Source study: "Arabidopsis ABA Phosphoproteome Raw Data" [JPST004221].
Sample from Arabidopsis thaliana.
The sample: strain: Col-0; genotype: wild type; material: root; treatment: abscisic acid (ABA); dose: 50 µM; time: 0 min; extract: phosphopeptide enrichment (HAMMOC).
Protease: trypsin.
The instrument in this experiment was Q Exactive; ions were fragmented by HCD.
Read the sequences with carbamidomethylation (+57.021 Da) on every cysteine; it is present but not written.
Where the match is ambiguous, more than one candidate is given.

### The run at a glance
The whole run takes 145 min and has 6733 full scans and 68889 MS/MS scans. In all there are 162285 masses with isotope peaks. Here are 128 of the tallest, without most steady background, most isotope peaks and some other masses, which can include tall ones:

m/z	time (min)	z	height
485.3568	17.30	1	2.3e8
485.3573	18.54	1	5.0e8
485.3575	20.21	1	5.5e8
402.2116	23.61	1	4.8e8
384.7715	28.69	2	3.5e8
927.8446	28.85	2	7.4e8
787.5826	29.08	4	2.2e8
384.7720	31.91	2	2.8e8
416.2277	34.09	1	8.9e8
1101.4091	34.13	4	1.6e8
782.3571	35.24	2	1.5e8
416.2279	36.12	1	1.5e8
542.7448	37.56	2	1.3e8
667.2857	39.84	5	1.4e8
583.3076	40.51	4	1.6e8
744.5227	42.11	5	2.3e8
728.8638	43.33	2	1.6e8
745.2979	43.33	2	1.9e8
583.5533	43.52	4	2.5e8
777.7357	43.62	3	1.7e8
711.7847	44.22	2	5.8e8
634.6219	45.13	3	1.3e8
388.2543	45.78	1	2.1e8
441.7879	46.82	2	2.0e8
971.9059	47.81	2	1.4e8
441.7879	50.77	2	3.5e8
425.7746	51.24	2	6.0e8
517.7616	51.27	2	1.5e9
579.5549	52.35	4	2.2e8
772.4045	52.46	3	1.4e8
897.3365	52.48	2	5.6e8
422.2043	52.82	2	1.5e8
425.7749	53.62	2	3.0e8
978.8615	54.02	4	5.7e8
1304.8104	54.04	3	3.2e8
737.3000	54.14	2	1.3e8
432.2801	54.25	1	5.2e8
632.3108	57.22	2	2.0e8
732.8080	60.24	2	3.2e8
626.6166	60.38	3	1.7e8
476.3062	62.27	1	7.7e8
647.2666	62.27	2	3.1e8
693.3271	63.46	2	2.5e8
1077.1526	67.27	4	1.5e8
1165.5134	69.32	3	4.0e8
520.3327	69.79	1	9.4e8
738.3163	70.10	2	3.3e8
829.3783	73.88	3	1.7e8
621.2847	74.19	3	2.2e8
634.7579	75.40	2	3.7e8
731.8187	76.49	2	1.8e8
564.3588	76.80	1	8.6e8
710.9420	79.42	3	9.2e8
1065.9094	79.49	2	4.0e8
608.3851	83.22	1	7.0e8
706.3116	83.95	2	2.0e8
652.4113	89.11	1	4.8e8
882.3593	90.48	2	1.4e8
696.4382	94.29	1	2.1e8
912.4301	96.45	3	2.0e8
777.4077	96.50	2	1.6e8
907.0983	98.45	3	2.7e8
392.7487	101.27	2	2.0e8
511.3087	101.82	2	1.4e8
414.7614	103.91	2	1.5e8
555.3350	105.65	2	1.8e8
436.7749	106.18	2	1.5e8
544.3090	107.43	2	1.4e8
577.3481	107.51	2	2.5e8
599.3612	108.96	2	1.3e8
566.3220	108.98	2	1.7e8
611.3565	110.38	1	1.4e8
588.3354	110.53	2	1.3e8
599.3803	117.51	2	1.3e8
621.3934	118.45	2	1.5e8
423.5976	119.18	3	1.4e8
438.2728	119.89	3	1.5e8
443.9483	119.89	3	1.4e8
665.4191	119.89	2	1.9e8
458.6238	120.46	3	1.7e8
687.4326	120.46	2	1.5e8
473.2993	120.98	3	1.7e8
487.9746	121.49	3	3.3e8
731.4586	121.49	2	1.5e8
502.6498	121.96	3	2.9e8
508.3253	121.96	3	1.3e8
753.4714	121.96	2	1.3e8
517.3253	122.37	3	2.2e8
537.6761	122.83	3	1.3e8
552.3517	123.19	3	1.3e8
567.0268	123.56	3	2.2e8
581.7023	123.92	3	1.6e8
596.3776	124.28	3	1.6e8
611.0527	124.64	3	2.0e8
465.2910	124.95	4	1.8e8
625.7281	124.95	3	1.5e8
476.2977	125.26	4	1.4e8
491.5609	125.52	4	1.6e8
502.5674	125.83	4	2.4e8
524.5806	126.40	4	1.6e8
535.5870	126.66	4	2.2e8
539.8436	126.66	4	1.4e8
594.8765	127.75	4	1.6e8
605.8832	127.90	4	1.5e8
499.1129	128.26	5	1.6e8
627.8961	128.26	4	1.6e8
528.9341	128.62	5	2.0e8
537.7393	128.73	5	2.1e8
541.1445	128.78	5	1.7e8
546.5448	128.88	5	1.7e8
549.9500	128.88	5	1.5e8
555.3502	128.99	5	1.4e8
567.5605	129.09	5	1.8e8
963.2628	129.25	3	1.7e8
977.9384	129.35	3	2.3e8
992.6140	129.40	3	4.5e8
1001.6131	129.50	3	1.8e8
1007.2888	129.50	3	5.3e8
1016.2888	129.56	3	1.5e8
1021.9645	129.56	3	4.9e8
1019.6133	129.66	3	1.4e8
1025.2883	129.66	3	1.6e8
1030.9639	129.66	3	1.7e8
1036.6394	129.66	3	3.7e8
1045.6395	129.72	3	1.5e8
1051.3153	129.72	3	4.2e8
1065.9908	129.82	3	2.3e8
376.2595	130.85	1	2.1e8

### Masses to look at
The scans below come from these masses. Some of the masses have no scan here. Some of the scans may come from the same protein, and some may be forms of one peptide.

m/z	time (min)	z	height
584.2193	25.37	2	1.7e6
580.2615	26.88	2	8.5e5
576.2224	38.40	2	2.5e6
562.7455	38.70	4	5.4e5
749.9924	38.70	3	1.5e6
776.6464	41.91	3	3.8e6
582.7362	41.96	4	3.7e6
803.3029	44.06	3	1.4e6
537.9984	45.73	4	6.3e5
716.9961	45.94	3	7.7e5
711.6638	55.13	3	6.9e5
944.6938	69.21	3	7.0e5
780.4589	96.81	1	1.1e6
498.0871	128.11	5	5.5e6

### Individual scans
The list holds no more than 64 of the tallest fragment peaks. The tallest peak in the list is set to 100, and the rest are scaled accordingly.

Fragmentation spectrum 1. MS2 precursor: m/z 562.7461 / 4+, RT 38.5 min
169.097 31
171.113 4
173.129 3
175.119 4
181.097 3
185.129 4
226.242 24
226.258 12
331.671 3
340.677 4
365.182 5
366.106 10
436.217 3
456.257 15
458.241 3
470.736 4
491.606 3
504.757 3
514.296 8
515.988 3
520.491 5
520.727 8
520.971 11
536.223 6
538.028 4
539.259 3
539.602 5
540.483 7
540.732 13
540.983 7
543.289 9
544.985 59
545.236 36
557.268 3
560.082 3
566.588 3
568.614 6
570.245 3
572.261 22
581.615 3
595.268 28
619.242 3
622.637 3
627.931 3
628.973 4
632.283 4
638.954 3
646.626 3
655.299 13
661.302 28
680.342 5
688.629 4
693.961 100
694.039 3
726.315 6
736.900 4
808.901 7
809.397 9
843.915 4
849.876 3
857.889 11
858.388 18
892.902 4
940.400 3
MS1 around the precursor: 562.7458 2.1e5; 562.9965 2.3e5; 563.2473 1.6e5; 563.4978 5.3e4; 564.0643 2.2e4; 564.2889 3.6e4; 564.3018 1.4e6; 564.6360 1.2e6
Peptide call: APPTS(ph)PPQERS(ph)PYHSPPSR [90%] or APPT(ph)SPPQERS(ph)PYHSPPSR [10%]
The peaks do not settle the modification site.
Marked peaks (top candidate):
169.097 31 b2+
171.113 4 none
173.129 3 none
175.119 4 y1+
181.097 3 none
185.129 4 none
226.242 24 none
226.258 12 none
331.671 3 y6-H2O++
340.677 4 y6++
365.182 5 none
366.106 10 internal-PTS(ph)
436.217 3 b5-H3PO4+
456.257 15 y4+
458.241 3 none
470.736 4 y8++
491.606 3 none
504.757 3 none
514.296 8 none
515.988 3 none
520.491 5 none
520.727 8 none
520.971 11 none
536.223 6 none
538.028 4 none
539.259 3 none
539.602 5 none
540.483 7 none
540.732 13 none
540.983 7 none
543.289 9 y5+
544.985 59 y18++++
545.236 36 y18++++ iso1
557.268 3 none
560.082 3 none
566.588 3 none
568.614 6 none
570.245 3 none
572.261 22 y14+++
581.615 3 none
595.268 28 none
619.242 3 none
622.637 3 none
627.931 3 y15+++
628.973 4 none
632.283 4 y10++
638.954 3 none
646.626 3 none
655.299 13 none
661.302 28 none
680.342 5 y6+
688.629 4 none
693.961 100 y17+++
694.039 3 none
726.315 6 y18+++
736.900 4 none
808.901 7 y14-H3PO4++
809.397 9 y14-H3PO4++ iso1
843.915 4 none
849.876 3 none
857.889 11 y14++
858.388 18 y14++ iso1
892.902 4 none
940.400 3 none

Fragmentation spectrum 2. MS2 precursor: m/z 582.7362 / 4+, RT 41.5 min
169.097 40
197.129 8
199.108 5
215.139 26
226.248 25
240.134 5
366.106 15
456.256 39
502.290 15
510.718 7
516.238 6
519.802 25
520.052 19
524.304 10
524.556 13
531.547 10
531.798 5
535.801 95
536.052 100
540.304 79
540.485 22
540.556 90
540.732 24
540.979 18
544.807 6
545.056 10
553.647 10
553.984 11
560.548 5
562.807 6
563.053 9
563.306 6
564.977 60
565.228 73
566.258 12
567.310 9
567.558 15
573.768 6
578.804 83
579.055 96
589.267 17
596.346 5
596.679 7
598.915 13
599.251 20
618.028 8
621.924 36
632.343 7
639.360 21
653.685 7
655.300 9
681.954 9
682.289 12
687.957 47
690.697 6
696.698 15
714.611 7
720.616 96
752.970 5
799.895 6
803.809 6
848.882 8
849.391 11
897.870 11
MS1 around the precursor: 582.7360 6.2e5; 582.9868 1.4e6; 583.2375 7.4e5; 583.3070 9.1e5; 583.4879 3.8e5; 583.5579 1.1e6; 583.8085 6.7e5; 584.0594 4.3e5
Peptide call: none found

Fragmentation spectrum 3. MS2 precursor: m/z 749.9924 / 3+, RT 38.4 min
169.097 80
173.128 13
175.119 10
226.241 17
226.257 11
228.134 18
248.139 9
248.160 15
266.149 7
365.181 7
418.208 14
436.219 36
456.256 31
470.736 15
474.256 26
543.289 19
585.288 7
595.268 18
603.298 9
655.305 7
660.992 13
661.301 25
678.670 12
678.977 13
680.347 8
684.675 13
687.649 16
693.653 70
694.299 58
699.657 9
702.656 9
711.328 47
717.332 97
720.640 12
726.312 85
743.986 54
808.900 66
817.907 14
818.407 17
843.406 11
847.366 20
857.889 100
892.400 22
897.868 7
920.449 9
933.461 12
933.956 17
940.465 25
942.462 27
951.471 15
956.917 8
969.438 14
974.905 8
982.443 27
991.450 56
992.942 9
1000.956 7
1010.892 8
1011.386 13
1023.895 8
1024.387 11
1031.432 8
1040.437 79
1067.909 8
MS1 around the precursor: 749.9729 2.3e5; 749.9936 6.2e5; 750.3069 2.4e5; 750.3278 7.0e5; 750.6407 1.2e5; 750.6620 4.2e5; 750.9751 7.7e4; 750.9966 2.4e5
Same neutral mass as scan 1, at another charge and at about the same time. The peaks in common include scan 1's b2+, y1+, y4+, y5+, y6+, y8++, y14++ and y18+++.
Peptide call: APPTS(ph)PPQERS(ph)PYHSPPSR [99%]
Marked peaks:
169.097 80 b2+
173.128 13 none
175.119 10 y1+
226.241 17 none
226.257 11 none
228.134 18 none
248.139 9 b3-H2O+
248.160 15 none
266.149 7 b3+
365.181 7 none
418.208 14 none
436.219 36 b5-H3PO4+
456.256 31 y4+
470.736 15 y8++
474.256 26 none
543.289 19 y5+
585.288 7 none
595.268 18 none
603.298 9 none
655.305 7 none
660.992 13 none
661.301 25 none
678.670 12 none
678.977 13 none
680.347 8 y6+
684.675 13 none
687.649 16 none
693.653 70 none
694.299 58 none
699.657 9 none
702.656 9 none
711.328 47 none
717.332 97 prec-H3PO4+++
720.640 12 none
726.312 85 y18+++
743.986 54 prec-H2O+++
808.900 66 y14-H3PO4++
817.907 14 none
818.407 17 none
843.406 11 y7+
847.366 20 none
857.889 100 y14++
892.400 22 y15-H3PO4++
897.868 7 none
920.449 9 none
933.461 12 none
933.956 17 none
940.465 25 y8+
942.462 27 none
951.471 15 none
956.917 8 none
969.438 14 none
974.905 8 none
982.443 27 none
991.450 56 y17-H3PO4++
992.942 9 none
1000.956 7 none
1010.892 8 none
1011.386 13 none
1023.895 8 none
1024.387 11 none
1031.432 8 y17-H2O++
1040.437 79 y17++
1067.909 8 none

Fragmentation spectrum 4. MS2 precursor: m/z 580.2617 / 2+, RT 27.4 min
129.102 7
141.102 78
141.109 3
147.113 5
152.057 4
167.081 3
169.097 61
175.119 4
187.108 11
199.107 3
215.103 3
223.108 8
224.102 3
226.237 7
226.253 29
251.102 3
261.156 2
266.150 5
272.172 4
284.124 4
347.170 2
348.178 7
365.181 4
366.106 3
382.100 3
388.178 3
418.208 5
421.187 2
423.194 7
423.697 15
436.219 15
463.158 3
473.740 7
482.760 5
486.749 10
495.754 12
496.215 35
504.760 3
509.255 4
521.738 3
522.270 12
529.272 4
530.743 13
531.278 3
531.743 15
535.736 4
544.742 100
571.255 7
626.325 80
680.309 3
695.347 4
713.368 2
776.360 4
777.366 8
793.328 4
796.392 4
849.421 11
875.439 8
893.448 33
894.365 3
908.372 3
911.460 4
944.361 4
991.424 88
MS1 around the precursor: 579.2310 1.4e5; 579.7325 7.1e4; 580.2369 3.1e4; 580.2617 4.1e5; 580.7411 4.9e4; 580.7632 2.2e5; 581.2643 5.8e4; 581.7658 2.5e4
Compared with scan 3, this peptide measures about 1088.45 Da lighter. Shared peaks include scan 3's b2+, b3+ and y1+. Moved by the same mass, divided by the ion's charge: that scan's y17++ to 496.215 (y8++ here).
Peptide call: APPTS(ph)PPQER [99%]
Marked peaks:
129.102 7 none
141.102 78 a2+
141.109 3 none
147.113 5 none
152.057 4 none
167.081 3 none
169.097 61 b2+
175.119 4 y1+
187.108 11 none
199.107 3 internal-PT
215.103 3 none
223.108 8 none
224.102 3 none
226.237 7 none
226.253 29 none
251.102 3 none
261.156 2 none
266.150 5 b3+
272.172 4 none
284.124 4 none
347.170 2 none
348.178 7 y6-H3PO4++
365.181 4 none
366.106 3 internal-PTS(ph)
382.100 3 none
388.178 3 none
418.208 5 none
421.187 2 none
423.194 7 none
423.697 15 none
436.219 15 b5-H3PO4+
463.158 3 internal-PPTS(ph)
473.740 7 none
482.760 5 none
486.749 10 none
495.754 12 y9-H3PO4++
496.215 35 y8++
504.760 3 none
509.255 4 none
521.738 3 none
522.270 12 none
529.272 4 y4+
530.743 13 none
531.278 3 none
531.743 15 none
535.736 4 y9-H2O++
544.742 100 y9++
571.255 7 prec-H2O++
626.325 80 y5+
680.309 3 none
695.347 4 y6-H3PO4+
713.368 2 none
776.360 4 none
777.366 8 none
793.328 4 y6+
796.392 4 y7-H3PO4+
849.421 11 none
875.439 8 none
893.448 33 y8-H3PO4+
894.365 3 y7+
908.372 3 none
911.460 4 none
944.361 4 none
991.424 88 y8+

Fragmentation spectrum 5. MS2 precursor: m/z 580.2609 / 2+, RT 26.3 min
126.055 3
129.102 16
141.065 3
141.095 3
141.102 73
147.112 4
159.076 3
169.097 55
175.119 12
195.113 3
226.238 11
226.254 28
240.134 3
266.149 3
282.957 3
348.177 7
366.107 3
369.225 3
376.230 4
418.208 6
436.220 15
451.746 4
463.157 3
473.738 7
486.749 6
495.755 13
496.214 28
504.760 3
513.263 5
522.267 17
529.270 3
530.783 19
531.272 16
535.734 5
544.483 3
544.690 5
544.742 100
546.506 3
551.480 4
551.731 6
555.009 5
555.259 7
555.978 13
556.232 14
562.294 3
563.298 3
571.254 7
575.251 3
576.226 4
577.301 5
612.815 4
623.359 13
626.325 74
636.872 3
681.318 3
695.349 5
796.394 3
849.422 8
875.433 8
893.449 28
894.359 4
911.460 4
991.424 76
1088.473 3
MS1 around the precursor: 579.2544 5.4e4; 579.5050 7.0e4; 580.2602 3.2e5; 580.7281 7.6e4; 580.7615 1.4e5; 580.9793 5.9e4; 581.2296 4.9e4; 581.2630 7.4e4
Same precursor as scan 4. The peaks in common include scan 4's b2+, b3+, y1+, y4+, y5+, y8+, y8++ and y9++.
Peptide call: APPTS(ph)PPQER [98%]
Marked peaks:
126.055 3 none
129.102 16 none
141.065 3 none
141.095 3 none
141.102 73 a2+
147.112 4 none
159.076 3 none
169.097 55 b2+
175.119 12 y1+
195.113 3 internal-PP
226.238 11 none
226.254 28 none
240.134 3 none
266.149 3 b3+
282.957 3 none
348.177 7 y6-H3PO4++
366.107 3 internal-PTS(ph)
369.225 3 none
376.230 4 none
418.208 6 none
436.220 15 b5-H3PO4+
451.746 4 none
463.157 3 internal-PPTS(ph)
473.738 7 none
486.749 6 none
495.755 13 y9-H3PO4++
496.214 28 y8++
504.760 3 none
513.263 5 none
522.267 17 none
529.270 3 y4+
530.783 19 none
531.272 16 prec-H3PO4++
535.734 5 y9-H2O++
544.483 3 none
544.690 5 none
544.742 100 y9++
546.506 3 none
551.480 4 none
551.731 6 none
555.009 5 none
555.259 7 none
555.978 13 none
556.232 14 none
562.294 3 none
563.298 3 none
571.254 7 prec-H2O++
575.251 3 none
576.226 4 none
577.301 5 none
612.815 4 none
623.359 13 none
626.325 74 y5+
636.872 3 none
681.318 3 none
695.349 5 y6-H3PO4+
796.394 3 y7-H3PO4+
849.422 8 none
875.433 8 none
893.449 28 y8-H3PO4+
894.359 4 none
911.460 4 none
991.424 76 y8+
1088.473 3 y9+

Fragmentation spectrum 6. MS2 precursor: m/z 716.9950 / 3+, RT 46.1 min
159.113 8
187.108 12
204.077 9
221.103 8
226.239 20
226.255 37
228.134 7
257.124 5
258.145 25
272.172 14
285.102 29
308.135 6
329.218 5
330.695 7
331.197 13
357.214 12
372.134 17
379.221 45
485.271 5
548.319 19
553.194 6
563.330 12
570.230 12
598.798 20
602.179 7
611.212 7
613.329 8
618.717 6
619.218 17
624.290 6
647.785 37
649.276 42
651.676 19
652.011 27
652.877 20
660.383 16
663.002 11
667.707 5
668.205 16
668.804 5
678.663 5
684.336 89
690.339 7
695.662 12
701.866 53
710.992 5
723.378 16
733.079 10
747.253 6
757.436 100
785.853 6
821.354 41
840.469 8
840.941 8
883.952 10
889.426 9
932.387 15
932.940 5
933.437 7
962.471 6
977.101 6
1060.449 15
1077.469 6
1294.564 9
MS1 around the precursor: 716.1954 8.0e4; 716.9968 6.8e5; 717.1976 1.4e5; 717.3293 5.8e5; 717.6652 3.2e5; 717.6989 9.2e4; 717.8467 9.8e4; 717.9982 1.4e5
Peptide call: HM(ox)SPPT(ph)PPKAAT(ph)PPPPPPR [90%]
Marked peaks:
159.113 8 none
187.108 12 none
204.077 9 none
221.103 8 b2-CH4SO+
226.239 20 none
226.255 37 none
228.134 7 none
257.124 5 none
258.145 25 none
272.172 14 y2+
285.102 29 b2+
308.135 6 b3-CH4SO+
329.218 5 none
330.695 7 y6++
331.197 13 none
357.214 12 none
372.134 17 b3+
379.221 45 y7++
485.271 5 none
548.319 19 none
553.194 6 none
563.330 12 y5+
570.230 12 internal-PPT(ph)PP
598.798 20 none
602.179 7 none
611.212 7 none
613.329 8 none
618.717 6 none
619.218 17 none
624.290 6 none
647.785 37 b12-H3PO4++
649.276 42 b6-H3PO4+
651.676 19 none
652.011 27 none
652.877 20 y13-H3PO4++
660.383 16 y6+
663.002 11 none
667.707 5 none
668.205 16 none
668.804 5 none
678.663 5 none
684.336 89 prec-H3PO4+++
690.339 7 none
695.662 12 prec-CH4SO+++
701.866 53 y13++
710.992 5 prec-H2O+++
723.378 16 none
733.079 10 none
747.253 6 b6+
757.436 100 y7+
785.853 6 none
821.354 41 none
840.469 8 y8-H3PO4+
840.941 8 none
883.952 10 y17-H3PO4++
889.426 9 y16++
932.387 15 none
932.940 5 y17++
933.437 7 y17++ iso1
962.471 6 none
977.101 6 none
1060.449 15 none
1077.469 6 none
1294.564 9 b12-H3PO4+

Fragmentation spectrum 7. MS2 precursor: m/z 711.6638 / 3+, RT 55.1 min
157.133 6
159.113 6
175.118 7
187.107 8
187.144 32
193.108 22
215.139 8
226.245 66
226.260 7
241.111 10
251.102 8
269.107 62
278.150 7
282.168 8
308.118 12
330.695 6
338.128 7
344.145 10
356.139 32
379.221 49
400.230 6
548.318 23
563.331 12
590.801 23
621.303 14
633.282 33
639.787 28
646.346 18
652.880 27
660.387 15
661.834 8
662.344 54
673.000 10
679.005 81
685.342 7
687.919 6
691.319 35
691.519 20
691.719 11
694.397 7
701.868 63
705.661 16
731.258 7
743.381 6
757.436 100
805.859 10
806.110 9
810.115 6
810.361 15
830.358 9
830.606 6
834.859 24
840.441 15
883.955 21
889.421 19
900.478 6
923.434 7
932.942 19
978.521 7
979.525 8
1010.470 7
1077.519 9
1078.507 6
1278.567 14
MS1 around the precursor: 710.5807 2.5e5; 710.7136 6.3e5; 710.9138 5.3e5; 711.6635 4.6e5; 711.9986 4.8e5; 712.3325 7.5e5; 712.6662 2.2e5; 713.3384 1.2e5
Against scan 6, the neutral mass is about 15.99 Da lighter. Recurring here: scan 6's y5+, y6+, y6++, y7+, y7++, y13++, y16++ and y17++. Moved by the same mass: that scan's b2+ to 269.107, b3+ to 356.139, b6+ to 731.258.
Peptide call: HMSPPT(ph)PPKAAT(ph)PPPPPPR [90%]
Marked peaks:
157.133 6 none
159.113 6 none
175.118 7 y1+
187.107 8 none
187.144 32 none
193.108 22 none
215.139 8 none
226.245 66 none
226.260 7 none
241.111 10 a2+
251.102 8 none
269.107 62 b2+
278.150 7 none
282.168 8 y5++
308.118 12 none
330.695 6 y6++
338.128 7 b3-H2O+
344.145 10 none
356.139 32 b3+
379.221 49 y7++
400.230 6 none
548.318 23 none
563.331 12 y5+
590.801 23 none
621.303 14 none
633.282 33 b6-H3PO4+
639.787 28 b12-H3PO4++
646.346 18 none
652.880 27 y13-H3PO4++
660.387 15 y6+
661.834 8 none
662.344 54 none
673.000 10 none
679.005 81 prec-H3PO4+++
685.342 7 none
687.919 6 none
691.319 35 none
691.519 20 none
691.719 11 none
694.397 7 none
701.868 63 y13++
705.661 16 prec-H2O+++
731.258 7 b6+
743.381 6 y14-H3PO4++
757.436 100 y7+
805.859 10 none
806.110 9 none
810.115 6 none
810.361 15 none
830.358 9 none
830.606 6 none
834.859 24 none
840.441 15 y16-H3PO4++
883.955 21 y17-H3PO4++
889.421 19 y16++
900.478 6 none
923.434 7 none
932.942 19 y17++
978.521 7 none
979.525 8 none
1010.470 7 none
1077.519 9 none
1078.507 6 none
1278.567 14 b12-H3PO4+

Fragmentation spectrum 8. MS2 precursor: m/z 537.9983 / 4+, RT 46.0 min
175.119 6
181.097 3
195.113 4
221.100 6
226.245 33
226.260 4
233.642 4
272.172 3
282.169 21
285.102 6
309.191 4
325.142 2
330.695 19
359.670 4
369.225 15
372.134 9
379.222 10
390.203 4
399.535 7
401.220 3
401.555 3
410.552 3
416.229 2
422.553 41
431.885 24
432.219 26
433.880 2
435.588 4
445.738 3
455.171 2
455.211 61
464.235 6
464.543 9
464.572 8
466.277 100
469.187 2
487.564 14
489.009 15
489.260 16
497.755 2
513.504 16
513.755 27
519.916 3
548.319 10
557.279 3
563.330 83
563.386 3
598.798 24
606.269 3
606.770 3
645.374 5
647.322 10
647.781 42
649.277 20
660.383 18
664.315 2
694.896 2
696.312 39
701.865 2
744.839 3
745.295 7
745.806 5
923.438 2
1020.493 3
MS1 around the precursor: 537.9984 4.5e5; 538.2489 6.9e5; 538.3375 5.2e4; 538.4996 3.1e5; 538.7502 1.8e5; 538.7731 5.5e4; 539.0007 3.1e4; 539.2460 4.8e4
Same neutral mass as scan 6, at another charge and at about the same time. Recurring here: scan 6's b2+, b3+, y2+, y5+, y6+, y6++, y7++ and y13++.
Peptide call: HM(ox)SPPT(ph)PPKAAT(ph)PPPPPPR [95%]
Marked peaks:
175.119 6 y1+
181.097 3 none
195.113 4 internal-PP
221.100 6 none
226.245 33 none
226.260 4 none
233.642 4 y4++
272.172 3 y2+
282.169 21 y5++
285.102 6 b2+
309.191 4 none
325.142 2 b6-H3PO4++
330.695 19 y6++
359.670 4 none
369.225 15 y3+
372.134 9 b3+
379.222 10 y7++
390.203 4 none
399.535 7 none
401.220 3 none
401.555 3 none
410.552 3 none
416.229 2 none
422.553 41 none
431.885 24 none
432.219 26 none
433.880 2 none
435.588 4 none
445.738 3 none
455.171 2 none
455.211 61 none
464.235 6 none
464.543 9 none
464.572 8 none
466.277 100 y4+
469.187 2 b4+
487.564 14 none
489.009 15 none
489.260 16 none
497.755 2 none
513.504 16 prec-H3PO4++++
513.755 27 prec-H3PO4++++ iso1
519.916 3 none
548.319 10 none
557.279 3 b11-H3PO4++
563.330 83 y5+
563.386 3 none
598.798 24 none
606.269 3 b11++
606.770 3 b11++ iso1
645.374 5 none
647.322 10 none
647.781 42 b12-H3PO4++
649.277 20 b6-H3PO4+
660.383 18 y6+
664.315 2 none
694.896 2 none
696.312 39 b13-H3PO4++
701.865 2 y13++
744.839 3 b14-H3PO4++
745.295 7 b13++
745.806 5 none
923.438 2 none
1020.493 3 none

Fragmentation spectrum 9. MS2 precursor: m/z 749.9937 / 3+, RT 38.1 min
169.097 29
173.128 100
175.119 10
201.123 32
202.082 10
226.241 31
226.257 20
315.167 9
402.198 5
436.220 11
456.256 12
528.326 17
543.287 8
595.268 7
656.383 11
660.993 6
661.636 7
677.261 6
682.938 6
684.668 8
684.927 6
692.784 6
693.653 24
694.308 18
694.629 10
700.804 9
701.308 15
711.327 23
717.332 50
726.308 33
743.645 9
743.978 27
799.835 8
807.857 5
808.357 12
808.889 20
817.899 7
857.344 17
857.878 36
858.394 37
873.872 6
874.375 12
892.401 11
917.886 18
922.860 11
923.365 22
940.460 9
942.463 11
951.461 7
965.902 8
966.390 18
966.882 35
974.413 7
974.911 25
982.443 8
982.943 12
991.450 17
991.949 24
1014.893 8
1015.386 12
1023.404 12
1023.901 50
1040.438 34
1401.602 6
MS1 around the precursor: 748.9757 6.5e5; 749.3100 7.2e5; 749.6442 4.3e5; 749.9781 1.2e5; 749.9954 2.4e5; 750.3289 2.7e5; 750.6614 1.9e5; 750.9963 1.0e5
Same precursor as scan 3 and at about the same time. The peaks in common include that scan's b2+, y1+, y4+, y5+, y8+, y17++ and y18+++.
Peptide call: APPTS(ph)PPQERS(ph)PYHSPPSR [85%]
Marked peaks:
169.097 29 b2+
173.128 100 none
175.119 10 y1+
201.123 32 none
202.082 10 none
226.241 31 none
226.257 20 none
315.167 9 none
402.198 5 none
436.220 11 b5-H3PO4+
456.256 12 y4+
528.326 17 none
543.287 8 y5+
595.268 7 none
656.383 11 none
660.993 6 none
661.636 7 none
677.261 6 none
682.938 6 none
684.668 8 none
684.927 6 none
692.784 6 none
693.653 24 none
694.308 18 none
694.629 10 none
700.804 9 none
701.308 15 none
711.327 23 none
717.332 50 prec-H3PO4+++
726.308 33 y18+++
743.645 9 none
743.978 27 none
799.835 8 none
807.857 5 none
808.357 12 none
808.889 20 none
817.899 7 none
857.344 17 none
857.878 36 none
858.394 37 none
873.872 6 none
874.375 12 none
892.401 11 y15-H3PO4++
917.886 18 none
922.860 11 none
923.365 22 none
940.460 9 y8+
942.463 11 none
951.461 7 none
965.902 8 none
966.390 18 none
966.882 35 none
974.413 7 none
974.911 25 none
982.443 8 none
982.943 12 none
991.450 17 y17-H3PO4++
991.949 24 y17-H3PO4++ iso1
1014.893 8 none
1015.386 12 none
1023.404 12 none
1023.901 50 none
1040.438 34 y17++
1401.602 6 none

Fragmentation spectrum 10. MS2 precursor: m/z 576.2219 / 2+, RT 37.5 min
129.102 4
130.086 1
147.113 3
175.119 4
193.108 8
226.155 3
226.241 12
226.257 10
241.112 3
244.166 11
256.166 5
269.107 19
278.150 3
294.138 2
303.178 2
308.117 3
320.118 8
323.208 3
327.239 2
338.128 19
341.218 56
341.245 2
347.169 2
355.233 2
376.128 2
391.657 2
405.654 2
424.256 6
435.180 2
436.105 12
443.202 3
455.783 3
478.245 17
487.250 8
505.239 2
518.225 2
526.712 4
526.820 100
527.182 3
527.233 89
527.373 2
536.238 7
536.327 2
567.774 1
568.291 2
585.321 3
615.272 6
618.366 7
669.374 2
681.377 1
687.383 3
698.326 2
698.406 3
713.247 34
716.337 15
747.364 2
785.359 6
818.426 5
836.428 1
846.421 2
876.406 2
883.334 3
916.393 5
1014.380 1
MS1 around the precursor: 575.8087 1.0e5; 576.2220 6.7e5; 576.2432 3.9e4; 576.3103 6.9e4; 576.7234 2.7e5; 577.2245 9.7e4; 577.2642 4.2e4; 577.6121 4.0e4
Peptide call: HMS(ph)PPT(ph)PPK [99%]
Marked peaks:
129.102 4 y1-H2O+
130.086 1 y1-NH3+
147.113 3 y1+
175.119 4 none
193.108 8 none
226.155 3 y2-H2O+
226.241 12 none
226.257 10 none
241.112 3 a2+
244.166 11 y2+
256.166 5 none
269.107 19 b2+
278.150 3 none
294.138 2 none
303.178 2 none
308.117 3 none
320.118 8 none
323.208 3 y3-H2O+
327.239 2 none
338.128 19 b3-H3PO4+
341.218 56 y3+
341.245 2 none
347.169 2 none
355.233 2 none
376.128 2 internal-PPT(ph)
391.657 2 none
405.654 2 b7-H3PO4++
424.256 6 y4-H3PO4+
435.180 2 b4-H3PO4+
436.105 12 b3+
443.202 3 none
455.783 3 none
478.245 17 none
487.250 8 none
505.239 2 none
518.225 2 none
526.712 4 none
526.820 100 none
527.182 3 none
527.233 89 prec-H3PO4++
527.373 2 none
536.238 7 none
536.327 2 none
567.774 1 none
568.291 2 none
585.321 3 none
615.272 6 none
618.366 7 y6-H3PO4+
669.374 2 none
681.377 1 none
687.383 3 none
698.326 2 y6-H2O+
698.406 3 none
713.247 34 b6-H3PO4+
716.337 15 y6+
747.364 2 none
785.359 6 y7-H3PO4+
818.426 5 none
836.428 1 none
846.421 2 none
876.406 2 none
883.334 3 y7+
916.393 5 y8-H3PO4+
1014.380 1 y8+

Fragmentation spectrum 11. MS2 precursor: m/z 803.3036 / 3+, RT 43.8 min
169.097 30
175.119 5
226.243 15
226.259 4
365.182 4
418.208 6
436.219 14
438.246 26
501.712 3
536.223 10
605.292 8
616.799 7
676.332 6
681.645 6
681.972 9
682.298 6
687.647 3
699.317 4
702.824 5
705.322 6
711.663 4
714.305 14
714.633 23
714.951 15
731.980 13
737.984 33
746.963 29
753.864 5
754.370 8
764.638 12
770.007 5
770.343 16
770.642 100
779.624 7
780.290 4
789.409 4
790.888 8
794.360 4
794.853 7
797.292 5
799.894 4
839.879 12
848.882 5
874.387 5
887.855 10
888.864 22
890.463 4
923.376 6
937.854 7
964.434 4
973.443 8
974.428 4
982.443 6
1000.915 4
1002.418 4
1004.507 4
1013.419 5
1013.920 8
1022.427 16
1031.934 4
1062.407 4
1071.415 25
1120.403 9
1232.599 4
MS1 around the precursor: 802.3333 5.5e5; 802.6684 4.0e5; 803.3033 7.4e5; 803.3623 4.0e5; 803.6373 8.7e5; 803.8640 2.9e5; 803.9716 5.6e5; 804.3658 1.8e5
Relative to scan 9, this peptide measures about 159.93 Da heavier. The peaks in common include that scan's b2+ and y1+. Moved by the same mass, divided by the ion's charge: that scan's y17++ to 1120.403, y18+++ to 779.624.
Peptide call: APPTS(ph)PPQERS(ph)PYHS(ph)PPS(ph)R [60%] or APPTS(ph)PPQERS(ph)PY(ph)HSPPS(ph)R [25%]
The peaks do not settle the modification site.
Marked peaks (top candidate):
169.097 30 b2+
175.119 5 y1+
226.243 15 none
226.259 4 none
365.182 4 none
418.208 6 none
436.219 14 b5-H3PO4+
438.246 26 y4-H3PO4+
501.712 3 y8-H3PO4++
536.223 10 y4+
605.292 8 none
616.799 7 none
676.332 6 none
681.645 6 none
681.972 9 none
682.298 6 none
687.647 3 none
699.317 4 none
702.824 5 none
705.322 6 none
711.663 4 none
714.305 14 none
714.633 23 none
714.951 15 none
731.980 13 none
737.984 33 none
746.963 29 none
753.864 5 none
754.370 8 none
764.638 12 none
770.007 5 none
770.343 16 none
770.642 100 prec-H3PO4+++
779.624 7 y18+++
780.290 4 none
789.409 4 none
790.888 8 none
794.360 4 none
794.853 7 none
797.292 5 prec-H2O+++
799.894 4 none
839.879 12 none
848.882 5 none
874.387 5 none
887.855 10 b15-H3PO4++
888.864 22 y14-H3PO4++
890.463 4 none
923.376 6 none
937.854 7 y14++
964.434 4 none
973.443 8 none
974.428 4 none
982.443 6 none
1000.915 4 none
1002.418 4 y8-H3PO4+
1004.507 4 none
1013.419 5 none
1013.920 8 none
1022.427 16 none
1031.934 4 none
1062.407 4 none
1071.415 25 y17-H3PO4++
1120.403 9 y17++
1232.599 4 none

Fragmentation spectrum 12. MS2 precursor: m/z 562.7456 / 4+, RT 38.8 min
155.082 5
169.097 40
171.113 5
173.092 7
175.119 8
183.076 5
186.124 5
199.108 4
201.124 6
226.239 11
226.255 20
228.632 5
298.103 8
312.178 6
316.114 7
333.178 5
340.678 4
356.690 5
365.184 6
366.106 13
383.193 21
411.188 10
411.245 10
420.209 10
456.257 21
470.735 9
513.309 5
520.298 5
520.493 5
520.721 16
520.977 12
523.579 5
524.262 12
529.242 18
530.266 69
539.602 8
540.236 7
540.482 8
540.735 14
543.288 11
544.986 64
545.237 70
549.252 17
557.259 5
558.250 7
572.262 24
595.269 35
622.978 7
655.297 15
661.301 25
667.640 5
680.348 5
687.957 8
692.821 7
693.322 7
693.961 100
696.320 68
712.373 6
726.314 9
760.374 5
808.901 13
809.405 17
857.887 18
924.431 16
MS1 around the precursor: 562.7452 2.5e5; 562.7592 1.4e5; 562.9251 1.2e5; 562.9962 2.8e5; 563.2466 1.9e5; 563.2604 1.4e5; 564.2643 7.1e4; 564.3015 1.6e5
Same precursor as scan 1 and at about the same time. Shared peaks include scan 1's y6+, y6++, y8++, y14++, y14+++, y17+++, y18+++ and y18++++.
Peptide call: APPTS(ph)PPQERS(ph)PYHSPPSR [90%] or APPT(ph)SPPQERS(ph)PYHSPPSR [5%]
The peaks do not settle the modification site.
Marked peaks (top candidate):
155.082 5 none
169.097 40 b2+
171.113 5 none
173.092 7 none
175.119 8 y1+
183.076 5 none
186.124 5 none
199.108 4 none
201.124 6 none
226.239 11 none
226.255 20 none
228.632 5 y4++
298.103 8 none
312.178 6 none
316.114 7 none
333.178 5 none
340.678 4 y6++
356.690 5 none
365.184 6 none
366.106 13 internal-PTS(ph)
383.193 21 none
411.188 10 none
411.245 10 none
420.209 10 none
456.257 21 y4+
470.735 9 y8++
513.309 5 none
520.298 5 none
520.493 5 none
520.721 16 y17++++
520.977 12 none
523.579 5 none
524.262 12 none
529.242 18 none
530.266 69 none
539.602 8 none
540.236 7 none
540.482 8 none
540.735 14 none
543.288 11 y5+
544.986 64 y18++++
545.237 70 y18++++ iso1
549.252 17 none
557.259 5 none
558.250 7 none
572.262 24 y14+++
595.269 35 none
622.978 7 none
655.297 15 none
661.301 25 none
667.640 5 none
680.348 5 y6+
687.957 8 none
692.821 7 none
693.322 7 none
693.961 100 y17+++
696.320 68 none
712.373 6 none
726.314 9 y18+++
760.374 5 y13-H3PO4++
808.901 13 y14-H3PO4++
809.405 17 y14-H3PO4++ iso1
857.887 18 y14++
924.431 16 none

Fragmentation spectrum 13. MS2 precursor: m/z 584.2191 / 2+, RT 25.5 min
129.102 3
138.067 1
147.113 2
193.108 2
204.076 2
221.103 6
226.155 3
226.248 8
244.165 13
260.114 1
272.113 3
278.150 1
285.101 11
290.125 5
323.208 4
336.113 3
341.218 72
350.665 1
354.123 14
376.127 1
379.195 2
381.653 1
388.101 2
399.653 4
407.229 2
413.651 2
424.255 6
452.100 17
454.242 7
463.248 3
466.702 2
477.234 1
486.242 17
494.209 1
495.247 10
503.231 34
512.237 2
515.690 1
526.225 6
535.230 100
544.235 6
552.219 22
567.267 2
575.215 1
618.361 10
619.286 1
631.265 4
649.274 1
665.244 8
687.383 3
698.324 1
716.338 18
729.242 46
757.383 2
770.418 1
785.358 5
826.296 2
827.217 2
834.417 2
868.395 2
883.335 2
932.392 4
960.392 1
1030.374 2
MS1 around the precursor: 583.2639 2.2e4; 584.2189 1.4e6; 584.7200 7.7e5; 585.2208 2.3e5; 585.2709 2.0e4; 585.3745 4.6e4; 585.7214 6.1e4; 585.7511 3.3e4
Relative to scan 10, this peptide measures about 15.99 Da heavier. The peaks in common include that scan's y1+, y2+, y3+, y6+ and y7+. Moved by the same mass: scan 10's b2+ to 285.101, b3+ to 452.100, y8+ to 1030.374.
Peptide call: HM(ox)S(ph)PPT(ph)PPK [99%]
Marked peaks:
129.102 3 y1-H2O+
138.067 1 none
147.113 2 y1+
193.108 2 none
204.076 2 none
221.103 6 b2-CH4SO+
226.155 3 y2-H2O+
226.248 8 none
244.165 13 y2+
260.114 1 none
272.113 3 none
278.150 1 none
285.101 11 b2+
290.125 5 none
323.208 4 y3-H2O+
336.113 3 none
341.218 72 y3+
350.665 1 none
354.123 14 b3-H3PO4+
376.127 1 internal-PPT(ph)
379.195 2 none
381.653 1 none
388.101 2 b3-CH4SO+
399.653 4 none
407.229 2 none
413.651 2 b7-H3PO4++
424.255 6 y4-H3PO4+
452.100 17 b3+
454.242 7 none
463.248 3 none
466.702 2 y8-H3PO4++
477.234 1 none
486.242 17 none
494.209 1 none
495.247 10 none
503.231 34 none
512.237 2 none
515.690 1 y8++
526.225 6 none
535.230 100 prec-H3PO4++
544.235 6 none
552.219 22 prec-CH4SO++
567.267 2 none
575.215 1 prec-H2O++
618.361 10 y6-H3PO4+
619.286 1 y5+
631.265 4 none
649.274 1 none
665.244 8 none
687.383 3 none
698.324 1 y6-H2O+
716.338 18 y6+
729.242 46 b6-H3PO4+
757.383 2 none
770.418 1 none
785.358 5 y7-H3PO4+
826.296 2 b7-H3PO4+
827.217 2 b6+
834.417 2 none
868.395 2 none
883.335 2 y7+
932.392 4 y8-H3PO4+
960.392 1 none
1030.374 2 y8+

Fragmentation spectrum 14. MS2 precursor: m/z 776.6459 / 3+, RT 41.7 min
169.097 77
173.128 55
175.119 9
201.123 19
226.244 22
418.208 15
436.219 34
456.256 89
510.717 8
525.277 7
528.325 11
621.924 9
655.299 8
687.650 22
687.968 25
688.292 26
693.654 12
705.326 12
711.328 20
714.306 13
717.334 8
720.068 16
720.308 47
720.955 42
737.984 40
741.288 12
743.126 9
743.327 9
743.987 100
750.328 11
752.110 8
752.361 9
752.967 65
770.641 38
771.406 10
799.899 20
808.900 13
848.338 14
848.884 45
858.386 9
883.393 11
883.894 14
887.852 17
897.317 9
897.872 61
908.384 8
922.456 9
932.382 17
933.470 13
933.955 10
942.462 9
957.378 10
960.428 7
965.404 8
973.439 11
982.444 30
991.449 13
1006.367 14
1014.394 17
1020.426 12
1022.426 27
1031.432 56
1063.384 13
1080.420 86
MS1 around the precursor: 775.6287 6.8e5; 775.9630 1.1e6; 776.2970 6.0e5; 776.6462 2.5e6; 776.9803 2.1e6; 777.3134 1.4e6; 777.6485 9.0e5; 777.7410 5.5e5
Relative to scan 9, this peptide measures about 79.96 Da heavier. Recurring here: scan 9's b2+, y1+ and y4+. Moved by the same mass, divided by the ion's charge: scan 9's y8+ to 1020.426, y17++ to 1080.420, y18+++ to 752.967.
Peptide call: APPTS(ph)PPQERS(ph)PYHS(ph)PPSR [90%]
Marked peaks:
169.097 77 b2+
173.128 55 none
175.119 9 y1+
201.123 19 none
226.244 22 none
418.208 15 none
436.219 34 b5-H3PO4+
456.256 89 y4+
510.717 8 y8++
525.277 7 y5-H3PO4+
528.325 11 none
621.924 9 none
655.299 8 none
687.650 22 none
687.968 25 none
688.292 26 none
693.654 12 none
705.326 12 none
711.328 20 none
714.306 13 none
717.334 8 none
720.068 16 none
720.308 47 none
720.955 42 none
737.984 40 none
741.288 12 none
743.126 9 none
743.327 9 none
743.987 100 prec-H3PO4+++
750.328 11 none
752.110 8 none
752.361 9 none
752.967 65 y18+++
770.641 38 prec-H2O+++
771.406 10 none
799.899 20 none
808.900 13 none
848.338 14 none
848.884 45 y14-H3PO4++
858.386 9 none
883.393 11 none
883.894 14 none
887.852 17 b15-H3PO4++
897.317 9 none
897.872 61 y14++
908.384 8 none
922.456 9 y8-H3PO4+
932.382 17 y15-H3PO4++
933.470 13 none
933.955 10 none
942.462 9 none
957.378 10 none
960.428 7 none
965.404 8 none
973.439 11 none
982.444 30 none
991.449 13 none
1006.367 14 none
1014.394 17 none
1020.426 12 y8+
1022.426 27 none
1031.432 56 y17-H3PO4++
1063.384 13 none
1080.420 86 y17++

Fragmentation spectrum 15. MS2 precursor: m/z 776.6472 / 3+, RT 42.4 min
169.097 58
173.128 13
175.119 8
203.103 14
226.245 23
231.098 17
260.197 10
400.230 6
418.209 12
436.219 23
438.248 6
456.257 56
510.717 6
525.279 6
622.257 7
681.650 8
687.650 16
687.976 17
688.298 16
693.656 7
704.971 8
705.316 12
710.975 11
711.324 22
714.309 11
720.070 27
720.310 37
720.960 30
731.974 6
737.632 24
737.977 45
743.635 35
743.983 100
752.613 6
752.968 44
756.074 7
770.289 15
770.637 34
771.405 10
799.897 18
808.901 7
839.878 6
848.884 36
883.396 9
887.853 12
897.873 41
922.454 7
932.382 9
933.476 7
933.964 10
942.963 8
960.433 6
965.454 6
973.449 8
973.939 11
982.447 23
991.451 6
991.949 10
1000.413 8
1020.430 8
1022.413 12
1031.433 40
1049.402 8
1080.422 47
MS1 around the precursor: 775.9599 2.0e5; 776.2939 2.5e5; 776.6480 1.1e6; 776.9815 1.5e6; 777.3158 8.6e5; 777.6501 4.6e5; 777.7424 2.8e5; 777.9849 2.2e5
Same precursor as scan 14. Recurring here: that scan's b2+, y1+, y4+, y8+, y8++, y14++, y17++ and y18+++.
Peptide call: APPTS(ph)PPQERS(ph)PYHS(ph)PPSR [90%]
Marked peaks:
169.097 58 b2+
173.128 13 none
175.119 8 y1+
203.103 14 none
226.245 23 none
231.098 17 none
260.197 10 none
400.230 6 none
418.209 12 none
436.219 23 b5-H3PO4+
438.248 6 y4-H2O+
456.257 56 y4+
510.717 6 y8++
525.279 6 y5-H3PO4+
622.257 7 none
681.650 8 none
687.650 16 none
687.976 17 none
688.298 16 none
693.656 7 none
704.971 8 none
705.316 12 none
710.975 11 none
711.324 22 none
714.309 11 none
720.070 27 none
720.310 37 none
720.960 30 none
731.974 6 none
737.632 24 none
737.977 45 none
743.635 35 none
743.983 100 prec-H3PO4+++
752.613 6 none
752.968 44 y18+++
756.074 7 none
770.289 15 none
770.637 34 prec-H2O+++
771.405 10 none
799.897 18 none
808.901 7 none
839.878 6 none
848.884 36 y14-H3PO4++
883.396 9 none
887.853 12 b15-H3PO4++
897.873 41 y14++
922.454 7 y8-H3PO4+
932.382 9 y15-H3PO4++
933.476 7 none
933.964 10 none
942.963 8 none
960.433 6 none
965.454 6 none
973.449 8 none
973.939 11 none
982.447 23 none
991.451 6 none
991.949 10 none
1000.413 8 none
1020.430 8 y8+
1022.413 12 none
1031.433 40 y17-H3PO4++
1049.402 8 none
1080.422 47 y17++

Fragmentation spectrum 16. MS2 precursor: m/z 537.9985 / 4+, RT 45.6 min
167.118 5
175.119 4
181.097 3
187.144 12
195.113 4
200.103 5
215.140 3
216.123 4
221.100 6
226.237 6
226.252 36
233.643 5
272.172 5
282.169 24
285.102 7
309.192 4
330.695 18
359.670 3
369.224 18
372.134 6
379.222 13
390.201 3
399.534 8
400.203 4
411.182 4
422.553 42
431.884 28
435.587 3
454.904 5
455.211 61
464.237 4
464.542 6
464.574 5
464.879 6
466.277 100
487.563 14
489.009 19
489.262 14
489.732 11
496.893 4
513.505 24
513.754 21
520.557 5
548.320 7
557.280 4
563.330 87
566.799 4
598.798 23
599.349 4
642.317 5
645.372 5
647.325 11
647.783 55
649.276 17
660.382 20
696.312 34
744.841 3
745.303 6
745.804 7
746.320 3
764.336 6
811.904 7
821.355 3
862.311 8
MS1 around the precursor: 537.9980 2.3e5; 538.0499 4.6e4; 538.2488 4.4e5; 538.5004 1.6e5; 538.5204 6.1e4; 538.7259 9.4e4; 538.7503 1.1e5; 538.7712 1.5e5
Same precursor as scan 8 and at about the same time. The peaks in common include scan 8's y3+, y4+, y4++, y5+, y5++, y6+, y6++ and y7++.
Peptide call: HM(ox)SPPT(ph)PPKAAT(ph)PPPPPPR [85%] or HM(ox)S(ph)PPTPPKAAT(ph)PPPPPPR [10%]
The peaks do not settle the modification site.
Marked peaks (top candidate):
167.118 5 internal-PP-CO
175.119 4 y1+
181.097 3 none
187.144 12 none
195.113 4 internal-PP
200.103 5 none
215.140 3 none
216.123 4 none
221.100 6 none
226.237 6 none
226.252 36 none
233.643 5 y4++
272.172 5 y2+
282.169 24 y5++
285.102 7 b2+
309.192 4 none
330.695 18 y6++
359.670 3 none
369.224 18 y3+
372.134 6 b3+
379.222 13 y7++
390.201 3 none
399.534 8 none
400.203 4 none
411.182 4 none
422.553 42 none
431.884 28 none
435.587 3 none
454.904 5 none
455.211 61 none
464.237 4 none
464.542 6 none
464.574 5 none
464.879 6 none
466.277 100 y4+
487.563 14 none
489.009 19 none
489.262 14 none
489.732 11 none
496.893 4 none
513.505 24 prec-H3PO4++++
513.754 21 prec-H3PO4++++ iso1
520.557 5 none
548.320 7 none
557.280 4 b11-H3PO4++
563.330 87 y5+
566.799 4 none
598.798 23 none
599.349 4 none
642.317 5 none
645.372 5 none
647.325 11 none
647.783 55 b12-H3PO4++
649.276 17 b6-H3PO4+
660.382 20 y6+
696.312 34 b13-H3PO4++
744.841 3 b14-H3PO4++
745.303 6 b13++
745.804 7 b13++ iso1
746.320 3 none
764.336 6 none
811.904 7 none
821.355 3 none
862.311 8 none

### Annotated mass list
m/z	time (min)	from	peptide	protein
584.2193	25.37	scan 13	HM(ox)S(ph)PPT(ph)PPK	Putative extensin (Q9ZNU3)
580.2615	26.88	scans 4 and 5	APPTS(ph)PPQER	Putative extensin (Q9ZNU3)
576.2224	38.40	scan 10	HMS(ph)PPT(ph)PPK	Putative extensin (Q9ZNU3)
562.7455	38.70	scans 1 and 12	APPTS(ph)PPQERS(ph)PYHSPPSR (site uncertain)	Putative extensin (Q9ZNU3)
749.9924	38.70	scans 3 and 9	APPTS(ph)PPQERS(ph)PYHSPPSR	Putative extensin (Q9ZNU3)
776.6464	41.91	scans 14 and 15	APPTS(ph)PPQERS(ph)PYHS(ph)PPSR	Putative extensin (Q9ZNU3)
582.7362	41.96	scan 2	unknown	-
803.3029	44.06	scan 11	APPTS(ph)PPQERS(ph)PYHS(ph)PPS(ph)R (site uncertain)	Putative extensin (Q9ZNU3)
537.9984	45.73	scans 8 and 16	HM(ox)SPPT(ph)PPKAAT(ph)PPPPPPR	Putative extensin (Q9ZNU3)
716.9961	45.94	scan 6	HM(ox)SPPT(ph)PPKAAT(ph)PPPPPPR	Putative extensin (Q9ZNU3)
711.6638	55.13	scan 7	HMSPPT(ph)PPKAAT(ph)PPPPPPR	Putative extensin (Q9ZNU3)
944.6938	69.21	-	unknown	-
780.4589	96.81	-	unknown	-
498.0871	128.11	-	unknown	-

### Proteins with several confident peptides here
- Scans 1, 3, 4, 5, 6, 7, 8, 9, 10, 11, 12, 13, 14, 15 and 16: 4 peptides of Putative extensin (At2g46630, Q9ZNU3). These scans cover residues 81-118 of its 394 residues.